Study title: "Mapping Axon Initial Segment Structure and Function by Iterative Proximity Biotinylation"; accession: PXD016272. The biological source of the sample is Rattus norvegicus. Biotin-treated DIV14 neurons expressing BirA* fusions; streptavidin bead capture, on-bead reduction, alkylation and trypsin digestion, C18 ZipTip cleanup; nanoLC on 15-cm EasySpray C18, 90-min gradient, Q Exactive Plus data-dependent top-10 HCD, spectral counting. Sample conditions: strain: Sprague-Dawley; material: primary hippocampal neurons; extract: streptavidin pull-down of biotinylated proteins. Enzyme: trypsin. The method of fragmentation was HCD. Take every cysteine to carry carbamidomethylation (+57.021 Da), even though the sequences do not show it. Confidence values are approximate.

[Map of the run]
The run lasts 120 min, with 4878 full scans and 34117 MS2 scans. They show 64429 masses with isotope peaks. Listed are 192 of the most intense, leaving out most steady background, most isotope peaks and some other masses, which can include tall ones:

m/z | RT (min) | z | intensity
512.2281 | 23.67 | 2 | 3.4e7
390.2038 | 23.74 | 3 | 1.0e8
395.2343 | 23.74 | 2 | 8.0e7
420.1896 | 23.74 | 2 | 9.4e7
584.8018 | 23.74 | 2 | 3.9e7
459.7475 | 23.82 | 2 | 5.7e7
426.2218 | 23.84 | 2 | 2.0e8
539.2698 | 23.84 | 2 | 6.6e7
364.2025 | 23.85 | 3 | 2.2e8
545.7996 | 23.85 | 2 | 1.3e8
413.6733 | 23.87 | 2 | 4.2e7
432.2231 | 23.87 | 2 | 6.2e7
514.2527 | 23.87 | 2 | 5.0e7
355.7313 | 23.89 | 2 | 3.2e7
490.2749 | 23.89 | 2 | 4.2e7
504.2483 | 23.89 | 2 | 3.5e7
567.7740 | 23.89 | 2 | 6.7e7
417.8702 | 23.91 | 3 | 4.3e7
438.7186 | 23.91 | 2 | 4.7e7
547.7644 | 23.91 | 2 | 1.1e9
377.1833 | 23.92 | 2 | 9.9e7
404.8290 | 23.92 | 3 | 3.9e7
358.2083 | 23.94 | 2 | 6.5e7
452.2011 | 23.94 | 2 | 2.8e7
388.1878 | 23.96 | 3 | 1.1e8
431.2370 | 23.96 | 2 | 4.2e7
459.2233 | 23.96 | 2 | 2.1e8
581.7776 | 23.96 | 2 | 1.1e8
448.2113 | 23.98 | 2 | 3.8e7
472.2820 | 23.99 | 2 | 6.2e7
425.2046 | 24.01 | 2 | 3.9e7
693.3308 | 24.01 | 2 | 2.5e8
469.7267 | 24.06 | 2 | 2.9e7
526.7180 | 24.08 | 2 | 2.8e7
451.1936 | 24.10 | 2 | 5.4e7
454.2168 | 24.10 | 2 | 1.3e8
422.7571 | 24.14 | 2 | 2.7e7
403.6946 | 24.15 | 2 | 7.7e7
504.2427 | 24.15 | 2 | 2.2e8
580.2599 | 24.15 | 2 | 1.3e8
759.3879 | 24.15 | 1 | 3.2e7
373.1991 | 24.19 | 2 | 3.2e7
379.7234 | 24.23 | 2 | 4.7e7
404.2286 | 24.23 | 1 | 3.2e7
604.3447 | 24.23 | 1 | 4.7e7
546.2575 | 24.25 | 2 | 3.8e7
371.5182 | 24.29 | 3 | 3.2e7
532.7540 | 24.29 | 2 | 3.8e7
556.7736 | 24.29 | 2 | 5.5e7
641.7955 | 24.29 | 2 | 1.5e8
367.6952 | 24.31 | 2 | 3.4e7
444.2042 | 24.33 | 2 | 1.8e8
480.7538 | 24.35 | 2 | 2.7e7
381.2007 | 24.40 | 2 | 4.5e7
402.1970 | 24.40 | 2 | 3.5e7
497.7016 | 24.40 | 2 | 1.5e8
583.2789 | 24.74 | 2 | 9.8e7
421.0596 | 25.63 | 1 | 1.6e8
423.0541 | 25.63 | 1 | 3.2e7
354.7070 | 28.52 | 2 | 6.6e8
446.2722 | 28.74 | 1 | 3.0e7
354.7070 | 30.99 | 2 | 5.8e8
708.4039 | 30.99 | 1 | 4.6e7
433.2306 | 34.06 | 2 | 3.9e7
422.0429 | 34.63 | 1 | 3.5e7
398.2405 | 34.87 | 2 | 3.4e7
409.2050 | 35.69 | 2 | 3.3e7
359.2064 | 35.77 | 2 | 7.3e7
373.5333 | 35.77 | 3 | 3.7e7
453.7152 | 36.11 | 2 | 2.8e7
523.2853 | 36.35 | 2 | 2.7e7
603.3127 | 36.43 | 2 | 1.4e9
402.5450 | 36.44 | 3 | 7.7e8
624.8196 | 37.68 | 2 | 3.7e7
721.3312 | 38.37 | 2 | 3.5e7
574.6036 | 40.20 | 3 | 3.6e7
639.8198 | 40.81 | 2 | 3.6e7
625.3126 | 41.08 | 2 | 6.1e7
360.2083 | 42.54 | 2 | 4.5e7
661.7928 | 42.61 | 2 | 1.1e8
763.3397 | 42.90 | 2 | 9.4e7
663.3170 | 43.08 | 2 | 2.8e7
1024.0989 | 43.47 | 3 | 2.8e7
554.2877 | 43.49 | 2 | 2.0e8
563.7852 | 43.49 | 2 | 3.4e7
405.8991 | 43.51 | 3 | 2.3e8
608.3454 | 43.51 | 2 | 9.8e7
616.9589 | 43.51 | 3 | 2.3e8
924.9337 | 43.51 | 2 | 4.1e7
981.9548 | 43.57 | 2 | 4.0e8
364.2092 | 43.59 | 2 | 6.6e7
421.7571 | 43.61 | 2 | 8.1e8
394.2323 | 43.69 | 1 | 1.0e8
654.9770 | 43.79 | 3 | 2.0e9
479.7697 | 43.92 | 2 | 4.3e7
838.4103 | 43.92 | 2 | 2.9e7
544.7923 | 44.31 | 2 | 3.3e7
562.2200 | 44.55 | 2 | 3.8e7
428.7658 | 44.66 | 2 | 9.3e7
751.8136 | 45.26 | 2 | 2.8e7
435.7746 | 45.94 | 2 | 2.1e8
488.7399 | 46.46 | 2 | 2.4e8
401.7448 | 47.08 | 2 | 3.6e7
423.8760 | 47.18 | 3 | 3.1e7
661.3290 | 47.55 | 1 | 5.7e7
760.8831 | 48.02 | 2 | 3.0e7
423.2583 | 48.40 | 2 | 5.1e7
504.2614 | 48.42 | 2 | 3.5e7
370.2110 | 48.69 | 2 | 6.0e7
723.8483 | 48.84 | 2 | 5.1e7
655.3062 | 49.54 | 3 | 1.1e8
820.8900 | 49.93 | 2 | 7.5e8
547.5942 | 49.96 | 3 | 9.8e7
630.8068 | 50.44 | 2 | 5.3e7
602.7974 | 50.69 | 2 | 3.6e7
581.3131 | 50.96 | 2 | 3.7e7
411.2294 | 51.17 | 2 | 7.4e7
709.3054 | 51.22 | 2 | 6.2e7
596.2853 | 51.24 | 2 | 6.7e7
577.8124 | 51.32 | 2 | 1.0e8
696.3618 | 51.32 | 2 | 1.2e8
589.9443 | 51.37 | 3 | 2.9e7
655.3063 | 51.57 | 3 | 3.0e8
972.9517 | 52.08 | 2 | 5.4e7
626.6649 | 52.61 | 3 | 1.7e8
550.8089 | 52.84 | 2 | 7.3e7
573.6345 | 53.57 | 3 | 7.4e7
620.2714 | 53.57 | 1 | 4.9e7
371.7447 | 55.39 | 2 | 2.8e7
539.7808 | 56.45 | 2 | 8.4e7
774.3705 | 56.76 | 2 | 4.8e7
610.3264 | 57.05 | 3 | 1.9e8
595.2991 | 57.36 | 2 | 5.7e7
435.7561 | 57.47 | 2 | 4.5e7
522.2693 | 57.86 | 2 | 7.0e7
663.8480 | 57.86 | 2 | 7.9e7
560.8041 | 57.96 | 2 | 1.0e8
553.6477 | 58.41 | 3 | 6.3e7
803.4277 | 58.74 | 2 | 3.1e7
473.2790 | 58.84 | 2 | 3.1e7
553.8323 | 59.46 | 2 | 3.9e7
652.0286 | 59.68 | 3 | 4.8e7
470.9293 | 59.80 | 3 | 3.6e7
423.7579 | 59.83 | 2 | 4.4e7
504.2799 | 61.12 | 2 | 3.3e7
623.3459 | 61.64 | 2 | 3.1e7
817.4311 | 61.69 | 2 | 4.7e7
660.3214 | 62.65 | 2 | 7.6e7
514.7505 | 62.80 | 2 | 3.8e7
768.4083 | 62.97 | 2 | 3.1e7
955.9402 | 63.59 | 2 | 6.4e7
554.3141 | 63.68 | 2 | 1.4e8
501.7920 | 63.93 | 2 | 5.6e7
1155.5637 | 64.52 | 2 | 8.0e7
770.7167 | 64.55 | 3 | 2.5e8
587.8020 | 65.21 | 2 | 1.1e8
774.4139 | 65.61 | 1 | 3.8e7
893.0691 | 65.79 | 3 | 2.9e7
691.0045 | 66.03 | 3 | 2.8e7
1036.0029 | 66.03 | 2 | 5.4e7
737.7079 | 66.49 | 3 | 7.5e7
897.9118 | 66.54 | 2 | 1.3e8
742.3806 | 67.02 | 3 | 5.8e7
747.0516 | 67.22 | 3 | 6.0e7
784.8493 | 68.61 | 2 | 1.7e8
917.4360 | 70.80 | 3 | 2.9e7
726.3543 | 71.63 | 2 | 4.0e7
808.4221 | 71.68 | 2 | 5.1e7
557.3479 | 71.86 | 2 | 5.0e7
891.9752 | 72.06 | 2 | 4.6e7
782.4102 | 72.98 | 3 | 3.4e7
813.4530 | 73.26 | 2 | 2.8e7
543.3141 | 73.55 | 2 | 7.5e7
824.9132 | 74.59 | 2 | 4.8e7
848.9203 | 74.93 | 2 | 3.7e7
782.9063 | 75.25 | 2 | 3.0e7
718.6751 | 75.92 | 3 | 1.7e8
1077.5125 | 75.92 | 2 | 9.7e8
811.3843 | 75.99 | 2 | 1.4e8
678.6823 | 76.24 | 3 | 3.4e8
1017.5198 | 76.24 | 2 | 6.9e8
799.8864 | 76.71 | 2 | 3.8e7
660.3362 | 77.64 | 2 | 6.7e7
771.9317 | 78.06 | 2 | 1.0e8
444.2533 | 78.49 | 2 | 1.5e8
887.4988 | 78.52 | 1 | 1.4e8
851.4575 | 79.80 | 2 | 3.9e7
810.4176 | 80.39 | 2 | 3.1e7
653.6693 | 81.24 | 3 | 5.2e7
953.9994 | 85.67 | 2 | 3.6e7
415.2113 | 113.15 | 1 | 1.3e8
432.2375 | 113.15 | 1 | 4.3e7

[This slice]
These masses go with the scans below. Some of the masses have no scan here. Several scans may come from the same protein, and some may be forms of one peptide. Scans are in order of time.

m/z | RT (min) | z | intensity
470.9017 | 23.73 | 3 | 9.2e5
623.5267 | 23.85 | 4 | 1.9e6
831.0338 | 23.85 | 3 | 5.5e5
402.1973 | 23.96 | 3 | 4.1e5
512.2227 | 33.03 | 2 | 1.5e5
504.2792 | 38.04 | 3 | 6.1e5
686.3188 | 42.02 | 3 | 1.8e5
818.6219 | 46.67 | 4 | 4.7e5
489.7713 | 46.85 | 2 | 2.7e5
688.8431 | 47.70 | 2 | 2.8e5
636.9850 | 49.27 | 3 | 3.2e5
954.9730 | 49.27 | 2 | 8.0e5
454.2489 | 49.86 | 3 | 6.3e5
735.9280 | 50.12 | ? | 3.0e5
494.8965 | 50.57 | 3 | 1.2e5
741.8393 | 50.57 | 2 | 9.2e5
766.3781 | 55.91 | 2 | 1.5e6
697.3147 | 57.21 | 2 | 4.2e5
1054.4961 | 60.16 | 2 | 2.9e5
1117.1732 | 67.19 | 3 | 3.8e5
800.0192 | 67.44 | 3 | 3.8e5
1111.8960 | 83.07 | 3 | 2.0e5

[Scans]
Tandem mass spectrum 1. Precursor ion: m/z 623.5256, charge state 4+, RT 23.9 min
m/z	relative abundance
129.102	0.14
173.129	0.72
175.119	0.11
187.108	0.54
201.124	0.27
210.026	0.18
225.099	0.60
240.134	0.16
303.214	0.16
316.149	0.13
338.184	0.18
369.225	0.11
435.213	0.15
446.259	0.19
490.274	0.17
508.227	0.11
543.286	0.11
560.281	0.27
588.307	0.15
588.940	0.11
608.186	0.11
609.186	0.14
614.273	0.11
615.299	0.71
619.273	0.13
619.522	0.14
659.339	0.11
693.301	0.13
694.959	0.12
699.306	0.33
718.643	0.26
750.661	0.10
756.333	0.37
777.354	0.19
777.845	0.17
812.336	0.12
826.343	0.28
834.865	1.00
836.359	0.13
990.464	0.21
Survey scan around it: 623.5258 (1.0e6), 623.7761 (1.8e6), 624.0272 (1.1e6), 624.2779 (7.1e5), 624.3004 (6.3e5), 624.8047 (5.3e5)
Peak labels:
- y1, 175.119
- b2, 225.099
- b3, 338.184
- y8²⁺, 435.213
- y15³⁺, 508.227
- y5, 588.307
- y12²⁺, 614.273
- parent-NH3⁴⁺, 619.273
- parent-NH3⁴⁺ iso1, 619.522
- y14²⁺, 693.301
- y20³⁺, 694.959
- y21³⁺, 718.643
- y22³⁺, 756.333
Candidate: SHLAEDSQTHSADGADGSHADLNR 90%
Source protein: Ankyrin 2 (Ank2, A0A0G2KAS9)

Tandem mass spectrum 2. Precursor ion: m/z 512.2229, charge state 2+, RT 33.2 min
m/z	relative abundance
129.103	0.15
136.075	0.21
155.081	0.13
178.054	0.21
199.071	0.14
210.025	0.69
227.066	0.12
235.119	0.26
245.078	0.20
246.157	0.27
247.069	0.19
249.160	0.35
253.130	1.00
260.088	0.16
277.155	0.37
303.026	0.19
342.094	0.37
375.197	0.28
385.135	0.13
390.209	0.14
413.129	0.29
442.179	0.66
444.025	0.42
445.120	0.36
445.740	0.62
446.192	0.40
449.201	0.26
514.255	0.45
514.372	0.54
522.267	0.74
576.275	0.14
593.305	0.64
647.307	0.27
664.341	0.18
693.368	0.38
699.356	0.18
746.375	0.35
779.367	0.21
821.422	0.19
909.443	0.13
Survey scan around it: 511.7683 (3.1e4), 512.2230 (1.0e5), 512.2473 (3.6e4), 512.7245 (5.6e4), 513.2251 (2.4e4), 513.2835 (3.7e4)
Peak labels:
- b2-H2O, 227.066
- b2, 245.078
- y2, 246.157
- b3-H2O, 342.094
- y3, 375.197
- b4-H2O, 413.129
- y4, 522.267
- y5-NH3, 576.275
- y5, 593.305
- y6-NH3, 647.307
- y6, 664.341
- y7, 779.367
Candidate: EDDAAFEAR 99%
Source protein: Ankyrin 2 (Ank2, A0A0G2KAS9)

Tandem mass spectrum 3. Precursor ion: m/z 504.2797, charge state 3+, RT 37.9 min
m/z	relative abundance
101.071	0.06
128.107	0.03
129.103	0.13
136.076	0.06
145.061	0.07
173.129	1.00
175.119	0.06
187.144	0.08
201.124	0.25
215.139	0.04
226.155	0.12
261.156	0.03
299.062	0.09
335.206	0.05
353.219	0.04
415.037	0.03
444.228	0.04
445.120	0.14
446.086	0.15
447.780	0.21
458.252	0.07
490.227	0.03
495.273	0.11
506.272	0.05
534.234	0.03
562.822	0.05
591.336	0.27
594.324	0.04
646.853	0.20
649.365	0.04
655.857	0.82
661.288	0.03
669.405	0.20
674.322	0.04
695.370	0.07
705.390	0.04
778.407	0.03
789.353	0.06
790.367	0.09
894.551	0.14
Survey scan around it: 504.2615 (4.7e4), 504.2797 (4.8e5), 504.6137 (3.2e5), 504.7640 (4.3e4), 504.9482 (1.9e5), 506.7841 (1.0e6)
Peak labels:
- immonium Q, 101.071
- a2, 173.129
- y1, 175.119
- b2, 201.124
- PK internal, 226.155
- y6²⁺, 335.206
- y8²⁺, 447.780
- y10²⁺, 562.822
- y11²⁺, 591.336
- y12-H2O²⁺, 646.853
- y12²⁺, 655.857
- y6, 669.405
- y13²⁺, 705.390
- y8, 894.551
Candidate: TVEGTEPKPQGVIR 99%
Source protein: Ankyrin 2 (Ank2, A0A0G2KAS9)

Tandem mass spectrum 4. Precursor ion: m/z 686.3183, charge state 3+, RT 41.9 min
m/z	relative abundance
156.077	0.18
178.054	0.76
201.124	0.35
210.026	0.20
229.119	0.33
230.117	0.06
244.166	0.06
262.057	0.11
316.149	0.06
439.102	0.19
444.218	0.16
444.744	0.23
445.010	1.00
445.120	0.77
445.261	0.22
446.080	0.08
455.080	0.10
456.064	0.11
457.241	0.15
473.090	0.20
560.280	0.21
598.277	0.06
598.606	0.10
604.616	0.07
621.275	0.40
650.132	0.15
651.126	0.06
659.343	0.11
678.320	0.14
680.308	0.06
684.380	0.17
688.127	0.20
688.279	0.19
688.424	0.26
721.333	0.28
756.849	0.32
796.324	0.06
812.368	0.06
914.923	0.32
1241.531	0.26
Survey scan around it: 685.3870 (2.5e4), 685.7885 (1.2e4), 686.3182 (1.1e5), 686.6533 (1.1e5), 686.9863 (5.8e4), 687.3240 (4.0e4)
Peak labels:
- y1, 156.077
- a2, 201.124
- b2, 229.119
- b3, 316.149
- b6-H2O, 598.277
- y12²⁺, 621.275
- parent-H2O³⁺, 680.308
- y14²⁺, 721.333
- y15²⁺, 756.849
- y18²⁺, 914.923
- y12, 1241.531
Candidate: VESTQASLPSEHSSLSSSSH 90%
Source protein: Ankyrin 2 (Ank2, A0A0G2KAS9)

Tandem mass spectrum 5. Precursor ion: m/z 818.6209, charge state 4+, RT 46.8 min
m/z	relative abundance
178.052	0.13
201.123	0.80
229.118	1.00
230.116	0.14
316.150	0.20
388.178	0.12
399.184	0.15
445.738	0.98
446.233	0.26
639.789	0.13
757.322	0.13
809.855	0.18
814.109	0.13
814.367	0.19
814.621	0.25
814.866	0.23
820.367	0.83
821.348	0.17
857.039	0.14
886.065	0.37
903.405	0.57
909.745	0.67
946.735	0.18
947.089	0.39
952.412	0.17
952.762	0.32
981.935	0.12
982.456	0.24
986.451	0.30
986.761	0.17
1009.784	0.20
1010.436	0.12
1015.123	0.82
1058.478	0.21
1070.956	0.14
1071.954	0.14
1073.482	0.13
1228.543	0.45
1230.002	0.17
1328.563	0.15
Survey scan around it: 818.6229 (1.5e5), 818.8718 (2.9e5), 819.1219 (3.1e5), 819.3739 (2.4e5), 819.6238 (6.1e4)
Compared with scan 4, the neutral mass is about 1214.52 Da heavier. Recurring here: scan 4's b2 and b3. Shifted by that mass, divided by the ion's charge: scan 4's y12²⁺ to 1228.543 (y23²⁺ here).
Peak labels:
- a2, 201.123
- b2, 229.118
- b3, 316.150
- b4-H2O, 399.184
- parent-H2O⁴⁺, 814.109
- parent-NH3⁴⁺, 814.367
- parent-NH3⁴⁺ iso1, 814.621
- parent-NH3⁴⁺ iso2, 814.866
- y24³⁺, 857.039
- y25³⁺, 886.065
- y8, 903.405
- y26³⁺, 909.745
- y29³⁺, 1015.123
- y20²⁺, 1071.954
- y23²⁺, 1228.543
Candidate: VESTQASLPSEHSSLSSSSHCAVPEENESAK 90%
Source protein: Ankyrin 2 (Ank2, A0A0G2KAS9)

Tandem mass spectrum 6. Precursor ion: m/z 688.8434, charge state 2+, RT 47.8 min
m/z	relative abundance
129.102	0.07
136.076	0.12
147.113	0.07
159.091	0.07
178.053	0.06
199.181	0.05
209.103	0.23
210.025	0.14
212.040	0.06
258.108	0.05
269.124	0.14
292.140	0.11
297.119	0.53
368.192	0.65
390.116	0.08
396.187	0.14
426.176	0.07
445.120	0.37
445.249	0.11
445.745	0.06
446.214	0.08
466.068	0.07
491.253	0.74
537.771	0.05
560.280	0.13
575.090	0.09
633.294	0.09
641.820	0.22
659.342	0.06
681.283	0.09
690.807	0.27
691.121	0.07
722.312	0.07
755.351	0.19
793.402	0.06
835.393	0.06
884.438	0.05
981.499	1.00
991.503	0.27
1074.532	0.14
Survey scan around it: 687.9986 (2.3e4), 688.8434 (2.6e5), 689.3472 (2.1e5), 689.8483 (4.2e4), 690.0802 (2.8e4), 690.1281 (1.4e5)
Peak labels:
- y1-H2O, 129.102
- y1, 147.113
- a4, 269.124
- b4, 297.119
- a5, 368.192
- b5, 396.187
- y9²⁺, 491.253
- y8, 884.438
- y9, 981.499
Candidate: (-17.03)-QGAGVPGDSEHVLK 90%
Source protein: Ankyrin 2 (Ank2, A0A0G2KAS9)

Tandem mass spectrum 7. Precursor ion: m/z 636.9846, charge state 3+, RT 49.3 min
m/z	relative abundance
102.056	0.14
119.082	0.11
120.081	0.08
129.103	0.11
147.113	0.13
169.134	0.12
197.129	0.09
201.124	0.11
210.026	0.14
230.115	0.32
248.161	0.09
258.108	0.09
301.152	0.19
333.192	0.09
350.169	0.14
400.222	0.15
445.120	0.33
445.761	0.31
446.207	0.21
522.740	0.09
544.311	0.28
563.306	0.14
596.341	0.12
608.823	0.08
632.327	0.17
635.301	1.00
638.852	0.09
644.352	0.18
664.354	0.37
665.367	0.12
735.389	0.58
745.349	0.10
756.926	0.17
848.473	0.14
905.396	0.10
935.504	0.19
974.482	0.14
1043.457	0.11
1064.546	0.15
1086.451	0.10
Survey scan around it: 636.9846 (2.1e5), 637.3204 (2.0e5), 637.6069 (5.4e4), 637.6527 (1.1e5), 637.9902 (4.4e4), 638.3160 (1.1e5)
Peak labels:
- immonium E, 102.056
- y1-H2O, 129.103
- y1, 147.113
- b2, 230.115
- y2, 248.161
- b3, 301.152
- b4, 400.222
- y5, 563.306
- y6, 664.354
- y7, 735.389
- y8, 848.473
- y9, 935.504
- y10, 1064.546
Candidate: TQAVSETQESLATSEVTK 99%
Source protein: Ankyrin 2 (Ank2, A0A0G2KAS9)

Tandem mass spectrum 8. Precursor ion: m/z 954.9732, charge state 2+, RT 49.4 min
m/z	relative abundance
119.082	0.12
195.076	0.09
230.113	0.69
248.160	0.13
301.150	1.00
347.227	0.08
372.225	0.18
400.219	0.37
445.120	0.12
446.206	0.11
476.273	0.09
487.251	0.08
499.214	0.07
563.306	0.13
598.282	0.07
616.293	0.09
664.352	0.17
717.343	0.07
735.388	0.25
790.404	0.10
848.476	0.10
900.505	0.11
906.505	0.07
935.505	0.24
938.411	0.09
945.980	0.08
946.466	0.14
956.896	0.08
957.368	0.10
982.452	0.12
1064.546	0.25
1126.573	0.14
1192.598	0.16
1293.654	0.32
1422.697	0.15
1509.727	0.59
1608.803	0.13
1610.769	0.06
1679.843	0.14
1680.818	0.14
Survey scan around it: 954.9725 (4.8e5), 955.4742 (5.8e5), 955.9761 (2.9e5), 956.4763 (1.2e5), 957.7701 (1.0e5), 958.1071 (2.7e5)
The same neutral mass as scan 7, at another charge and at about the same time. Shared peaks include that scan's b4, y2, y5, y6, y7, y8, y9 and y10.
Peak labels:
- b2, 230.113
- y2, 248.160
- b3, 301.150
- y3, 347.227
- a4, 372.225
- b4, 400.219
- y4, 476.273
- b5, 487.251
- y5, 563.306
- b6-H2O, 598.282
- b6, 616.293
- y6, 664.352
- b7, 717.343
- y7, 735.388
- y8, 848.476
- y9, 935.505
- parent-NH3²⁺, 946.466
- y10, 1064.546
- y11, 1192.598
- y12, 1293.654
- y13, 1422.697
- y14, 1509.727
- y15, 1608.803
- y16, 1679.843
Candidate: TQAVSETQESLATSEVTK 99%
Source protein: Ankyrin 2 (Ank2, A0A0G2KAS9)

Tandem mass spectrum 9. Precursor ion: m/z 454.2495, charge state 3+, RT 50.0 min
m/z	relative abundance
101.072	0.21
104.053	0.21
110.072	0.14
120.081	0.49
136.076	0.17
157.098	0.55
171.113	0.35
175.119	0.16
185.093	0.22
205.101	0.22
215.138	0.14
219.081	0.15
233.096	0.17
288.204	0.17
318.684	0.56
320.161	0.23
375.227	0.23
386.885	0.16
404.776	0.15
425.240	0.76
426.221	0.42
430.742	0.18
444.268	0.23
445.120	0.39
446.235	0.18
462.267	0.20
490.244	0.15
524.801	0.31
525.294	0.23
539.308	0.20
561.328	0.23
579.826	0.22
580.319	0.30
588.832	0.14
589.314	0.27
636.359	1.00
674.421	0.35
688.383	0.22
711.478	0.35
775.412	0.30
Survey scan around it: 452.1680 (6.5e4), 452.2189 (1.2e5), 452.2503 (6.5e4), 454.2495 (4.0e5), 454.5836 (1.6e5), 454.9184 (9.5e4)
Peak labels:
- immonium Q, 101.072
- immonium H, 110.072
- a2, 157.098
- GL internal, 171.113
- y1, 175.119
- b2, 185.093
- y3-NH3²⁺, 205.101
- y5²⁺, 318.684
- y6²⁺, 375.227
- y11³⁺, 425.240
- y3, 426.221
- y7-H2O²⁺, 430.742
- y9²⁺, 524.801
- y4, 539.308
- y10-H2O²⁺, 579.826
- y10-NH3²⁺, 580.319
- y10²⁺, 588.832
- y5, 636.359
Candidate: SPQGLELPLHNR 99%
Source protein: Ankyrin 2 (Ank2, A0A0G2KAS9)
Looks chimeric with: MSVVWER [z=2] - b2 219.081, y3 490.244, y4 589.314, y5 688.383, y6 775.412

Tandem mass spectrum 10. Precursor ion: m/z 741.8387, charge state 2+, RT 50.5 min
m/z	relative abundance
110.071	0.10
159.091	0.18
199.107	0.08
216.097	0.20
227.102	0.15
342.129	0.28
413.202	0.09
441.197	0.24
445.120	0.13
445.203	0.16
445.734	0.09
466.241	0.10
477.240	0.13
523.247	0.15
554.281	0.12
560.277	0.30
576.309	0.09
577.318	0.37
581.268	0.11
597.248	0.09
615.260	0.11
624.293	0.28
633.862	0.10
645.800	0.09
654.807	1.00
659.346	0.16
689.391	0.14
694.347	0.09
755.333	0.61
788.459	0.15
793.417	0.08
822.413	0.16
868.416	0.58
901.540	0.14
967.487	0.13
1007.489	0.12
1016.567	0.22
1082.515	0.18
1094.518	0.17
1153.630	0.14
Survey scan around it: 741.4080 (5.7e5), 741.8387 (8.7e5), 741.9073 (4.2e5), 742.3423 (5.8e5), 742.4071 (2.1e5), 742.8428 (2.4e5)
Peak labels:
- PE-CO internal, 199.107
- PE internal, 227.102
- PED internal, 342.129
- PEDV internal, 441.197
- y5, 523.247
- PEDVI internal, 554.281
- b6-H2O, 597.248
- b6, 615.260
- y6, 624.293
- y12-H2O²⁺, 645.800
- y12²⁺, 654.807
- y7, 755.333
- y8, 868.416
- y9, 967.487
- y10, 1082.515
Candidate: SSPEDVIMTSSSSR 99%
Source protein: Ankyrin 2 (Ank2, A0A0G2KAS9)

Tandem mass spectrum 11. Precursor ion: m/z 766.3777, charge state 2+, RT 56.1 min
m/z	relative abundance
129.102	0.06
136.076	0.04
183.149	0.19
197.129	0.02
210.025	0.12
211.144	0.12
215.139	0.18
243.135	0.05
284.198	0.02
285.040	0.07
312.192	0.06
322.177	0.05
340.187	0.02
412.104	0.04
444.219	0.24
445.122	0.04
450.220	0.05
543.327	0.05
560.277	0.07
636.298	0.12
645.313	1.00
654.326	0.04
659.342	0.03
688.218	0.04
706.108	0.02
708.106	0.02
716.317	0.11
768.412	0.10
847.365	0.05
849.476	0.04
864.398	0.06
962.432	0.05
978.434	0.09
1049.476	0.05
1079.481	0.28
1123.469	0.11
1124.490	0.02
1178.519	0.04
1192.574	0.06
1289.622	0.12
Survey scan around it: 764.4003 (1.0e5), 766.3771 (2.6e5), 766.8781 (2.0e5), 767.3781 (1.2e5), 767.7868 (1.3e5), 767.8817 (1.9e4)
Peak labels:
- y1-H2O, 129.102
- LP-CO internal, 183.149
- LP internal, 211.144
- a2, 215.139
- b2, 243.135
- a3, 312.192
- b3-H2O, 322.177
- b3, 340.187
- y4, 450.220
- y12-H2O²⁺, 636.298
- y12²⁺, 645.313
- y8-NH3, 847.365
- y8, 864.398
- y9, 978.434
- y10, 1079.481
- y11, 1192.574
- y12, 1289.622
Candidate: ELPITNDIADSSEK 90%
Source protein: Ankyrin 2 (Ank2, A0A0G2KAS9)

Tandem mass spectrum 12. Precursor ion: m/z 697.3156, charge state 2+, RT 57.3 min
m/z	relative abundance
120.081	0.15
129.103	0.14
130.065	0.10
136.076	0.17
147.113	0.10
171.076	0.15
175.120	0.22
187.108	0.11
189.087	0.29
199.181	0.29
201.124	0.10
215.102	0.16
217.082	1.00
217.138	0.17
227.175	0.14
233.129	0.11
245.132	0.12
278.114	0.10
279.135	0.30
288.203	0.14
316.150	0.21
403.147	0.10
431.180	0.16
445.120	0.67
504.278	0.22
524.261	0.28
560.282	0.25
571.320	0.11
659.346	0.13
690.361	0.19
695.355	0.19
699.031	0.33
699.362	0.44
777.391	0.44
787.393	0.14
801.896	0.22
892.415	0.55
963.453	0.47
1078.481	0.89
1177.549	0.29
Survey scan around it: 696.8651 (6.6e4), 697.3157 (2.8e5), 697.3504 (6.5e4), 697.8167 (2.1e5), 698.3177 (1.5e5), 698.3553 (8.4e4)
Peak labels:
- y1, 175.120
- DV-CO internal, 187.108
- a2, 189.087
- DV internal, 215.102
- b2, 217.082
- y2, 288.203
- b3, 316.150
- b4, 431.180
- y4, 504.278
- y5, 690.361
- y6, 777.391
- y7, 892.415
- y8, 963.453
- y9, 1078.481
- y10, 1177.549
Candidate: TDVDADSWSEIR 99%
Source protein: Ankyrin 2 (Ank2, A0A0G2KAS9)

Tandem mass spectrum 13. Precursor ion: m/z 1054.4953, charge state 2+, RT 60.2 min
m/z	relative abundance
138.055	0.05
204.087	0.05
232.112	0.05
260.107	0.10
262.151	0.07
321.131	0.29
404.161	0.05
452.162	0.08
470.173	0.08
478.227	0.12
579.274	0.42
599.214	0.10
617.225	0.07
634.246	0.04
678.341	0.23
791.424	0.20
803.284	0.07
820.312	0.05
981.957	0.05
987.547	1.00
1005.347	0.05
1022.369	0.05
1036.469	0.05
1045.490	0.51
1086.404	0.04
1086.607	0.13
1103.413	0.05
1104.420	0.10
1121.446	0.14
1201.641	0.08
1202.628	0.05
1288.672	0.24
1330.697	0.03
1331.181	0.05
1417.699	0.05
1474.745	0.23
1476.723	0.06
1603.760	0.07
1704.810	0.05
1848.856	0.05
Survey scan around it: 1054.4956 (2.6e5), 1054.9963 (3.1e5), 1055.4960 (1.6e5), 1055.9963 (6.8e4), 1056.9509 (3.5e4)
Peak labels:
- a2, 232.112
- b2, 260.107
- y2, 262.151
- b4, 404.161
- y4, 478.227
- y5, 579.274
- b6-NH3, 617.225
- b6, 634.246
- y6, 678.341
- y7, 791.424
- b8-NH3, 803.284
- b8, 820.312
- y19-NH3²⁺, 981.957
- y9, 987.547
- b10-NH3, 1005.347
- b10, 1022.369
- parent-H2O²⁺, 1045.490
- y10, 1086.607
- b11-H2O, 1103.413
- b11-NH3, 1104.420
- b11, 1121.446
- y11, 1201.641
- y12, 1288.672
- y13, 1417.699
- y14, 1474.745
- y15, 1603.760
- y16, 1704.810
- y18, 1848.856
Candidate: QMGSTEGESDVPVLVTSESR 99%
Source protein: Ankyrin 2 (Ank2, A0A0G2KAS9)

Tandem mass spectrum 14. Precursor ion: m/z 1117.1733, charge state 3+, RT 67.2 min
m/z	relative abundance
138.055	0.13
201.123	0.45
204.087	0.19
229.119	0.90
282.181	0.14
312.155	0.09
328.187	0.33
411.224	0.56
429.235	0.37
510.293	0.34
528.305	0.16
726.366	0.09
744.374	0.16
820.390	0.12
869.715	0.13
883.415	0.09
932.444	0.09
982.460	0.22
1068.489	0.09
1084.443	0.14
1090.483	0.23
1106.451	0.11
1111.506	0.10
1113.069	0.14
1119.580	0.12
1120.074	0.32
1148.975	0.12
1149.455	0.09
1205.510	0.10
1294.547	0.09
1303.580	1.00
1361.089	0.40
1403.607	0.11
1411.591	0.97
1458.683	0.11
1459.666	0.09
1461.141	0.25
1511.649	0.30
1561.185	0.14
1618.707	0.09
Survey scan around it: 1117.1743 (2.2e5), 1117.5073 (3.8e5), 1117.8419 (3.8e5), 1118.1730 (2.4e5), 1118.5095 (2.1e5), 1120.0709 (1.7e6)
Peak labels:
- a2, 201.123
- b2, 229.119
- DPV internal, 312.155
- b3, 328.187
- b4-H2O, 411.224
- b4, 429.235
- b5-H2O, 510.293
- b5, 528.305
- b7-H2O, 726.366
- b7, 744.374
- y8, 932.444
- y19²⁺, 1084.443
- parent-NH3³⁺, 1111.506
- y20²⁺, 1148.975
- y21²⁺, 1205.510
- y23-H2O²⁺, 1294.547
- y23²⁺, 1303.580
- y24²⁺, 1361.089
- y25²⁺, 1411.591
- y13, 1458.683
- y26²⁺, 1461.141
- y27²⁺, 1511.649
- y28²⁺, 1561.185
- y14, 1618.707
Candidate: VEVTVTDPVLESMSEDCPTQEASTTTHTER 90%
Source protein: Ankyrin 2 (Ank2, A0A0G2KAS9)

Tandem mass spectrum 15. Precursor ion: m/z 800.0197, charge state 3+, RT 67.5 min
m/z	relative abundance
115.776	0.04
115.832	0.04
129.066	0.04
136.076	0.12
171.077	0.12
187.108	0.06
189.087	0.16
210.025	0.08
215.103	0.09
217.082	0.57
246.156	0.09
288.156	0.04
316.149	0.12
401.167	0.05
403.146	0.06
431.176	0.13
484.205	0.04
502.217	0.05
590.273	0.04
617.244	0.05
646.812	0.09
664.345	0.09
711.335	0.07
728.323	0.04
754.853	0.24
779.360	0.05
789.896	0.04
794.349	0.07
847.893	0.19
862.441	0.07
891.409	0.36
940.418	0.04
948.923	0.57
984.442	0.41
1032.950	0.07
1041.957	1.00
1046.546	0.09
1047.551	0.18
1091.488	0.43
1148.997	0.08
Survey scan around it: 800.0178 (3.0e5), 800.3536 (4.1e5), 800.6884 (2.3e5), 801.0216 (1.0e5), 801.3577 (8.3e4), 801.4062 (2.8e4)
Against scan 12, the neutral mass is about 1004.42 Da heavier. Shared peaks include scan 12's b2, b3 and b4.
Peak labels:
- DV-CO internal, 187.108
- a2, 189.087
- DV internal, 215.103
- b2, 217.082
- y2, 246.156
- a3, 288.156
- b3, 316.149
- DVDA internal, 401.167
- b4, 431.176
- b5-H2O, 484.205
- b5, 502.217
- y10²⁺, 590.273
- b6, 617.244
- y11²⁺, 646.812
- y6, 664.345
- y12²⁺, 711.335
- y13²⁺, 754.853
- y7, 779.360
- parent-NH3³⁺, 794.349
- y14²⁺, 847.893
- y15²⁺, 891.409
- y16-NH3²⁺, 940.418
- y16²⁺, 948.923
- y17²⁺, 984.442
- y18-H2O²⁺, 1032.950
- y18²⁺, 1041.957
- y19²⁺, 1091.488
- y20²⁺, 1148.997
Candidate: TDVDADSWSEIREDDAAFEAR 99%
Source protein: Ankyrin 2 (Ank2, A0A0G2KAS9)

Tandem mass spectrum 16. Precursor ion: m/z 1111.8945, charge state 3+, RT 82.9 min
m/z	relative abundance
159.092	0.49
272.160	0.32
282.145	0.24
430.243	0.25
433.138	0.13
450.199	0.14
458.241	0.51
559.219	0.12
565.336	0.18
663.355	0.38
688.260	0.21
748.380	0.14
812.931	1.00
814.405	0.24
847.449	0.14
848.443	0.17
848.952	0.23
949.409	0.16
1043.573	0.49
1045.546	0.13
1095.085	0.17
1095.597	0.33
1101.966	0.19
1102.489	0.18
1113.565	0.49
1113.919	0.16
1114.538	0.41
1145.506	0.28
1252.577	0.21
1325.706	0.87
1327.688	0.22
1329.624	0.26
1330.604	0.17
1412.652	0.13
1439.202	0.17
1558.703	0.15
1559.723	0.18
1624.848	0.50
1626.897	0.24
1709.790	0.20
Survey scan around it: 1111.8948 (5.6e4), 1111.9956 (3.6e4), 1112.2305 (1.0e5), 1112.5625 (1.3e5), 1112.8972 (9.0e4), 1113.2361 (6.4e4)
Peak labels:
- immonium W, 159.092
- b3, 272.160
- a4, 430.243
- b4, 458.241
- PMQSD internal, 559.219
- PPLSVA internal, 565.336
- y13²⁺, 663.355
- PMQSDE internal, 688.260
- y7, 748.380
- y16²⁺, 812.931
- b7, 814.405
- y8, 847.449
- y17²⁺, 848.443
- y17²⁺ iso1, 848.952
- y10, 1043.573
- y22²⁺, 1095.085
- b10, 1145.506
- y13, 1325.706
- y16, 1624.848
- b16, 1709.790
Candidate: SALWPMQSDEPPLSVAPTTPNAPVVTGEQVSK 90%
Source protein: Ankyrin 2 (Ank2, A0A0G2KAS9)

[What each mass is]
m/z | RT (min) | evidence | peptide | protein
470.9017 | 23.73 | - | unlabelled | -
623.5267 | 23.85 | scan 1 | SHLAEDSQTHSADGADGSHADLNR | Ank2
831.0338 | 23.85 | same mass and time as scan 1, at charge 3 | SHLAEDSQTHSADGADGSHADLNR | Ank2
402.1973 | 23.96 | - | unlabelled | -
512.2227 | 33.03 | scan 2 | EDDAAFEAR | Ank2
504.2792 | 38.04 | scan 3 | TVEGTEPKPQGVIR | Ank2
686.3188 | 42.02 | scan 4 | VESTQASLPSEHSSLSSSSH | Ank2
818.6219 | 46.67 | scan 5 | VESTQASLPSEHSSLSSSSHCAVPEENESAK | Ank2
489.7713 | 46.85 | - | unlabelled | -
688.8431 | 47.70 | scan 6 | (-17.03)-QGAGVPGDSEHVLK | Ank2
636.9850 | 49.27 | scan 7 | TQAVSETQESLATSEVTK | Ank2
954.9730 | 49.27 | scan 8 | TQAVSETQESLATSEVTK | Ank2
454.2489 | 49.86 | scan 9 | SPQGLELPLHNR | Ank2
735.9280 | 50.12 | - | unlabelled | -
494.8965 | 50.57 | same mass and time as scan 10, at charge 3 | SSPEDVIMTSSSSR | Ank2
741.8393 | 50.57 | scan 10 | SSPEDVIMTSSSSR | Ank2
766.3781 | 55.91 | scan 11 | ELPITNDIADSSEK | Ank2
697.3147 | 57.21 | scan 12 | TDVDADSWSEIR | Ank2
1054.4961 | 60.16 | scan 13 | QMGSTEGESDVPVLVTSESR | Ank2
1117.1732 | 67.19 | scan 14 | VEVTVTDPVLESMSEDCPTQEASTTTHTER | Ank2
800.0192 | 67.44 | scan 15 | TDVDADSWSEIREDDAAFEAR | Ank2
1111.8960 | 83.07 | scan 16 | SALWPMQSDEPPLSVAPTTPNAPVVTGEQVSK | Ank2

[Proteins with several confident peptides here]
- Scans 1, 2, 3, 4, 5, 6, 7, 8, 9, 10, 11, 12, 13, 14, 15 and 16: 15 peptides of Ankyrin 2 (Ank2, A0A0G2KAS9). These scans cover residues 2295-2322, 2375-2392, 2403-2428, 2651-2670, 2753-2776, 2844-2874, 2885-2914, 2977-2990, 3012-3043 and 3049-3069 of its 4013 residues.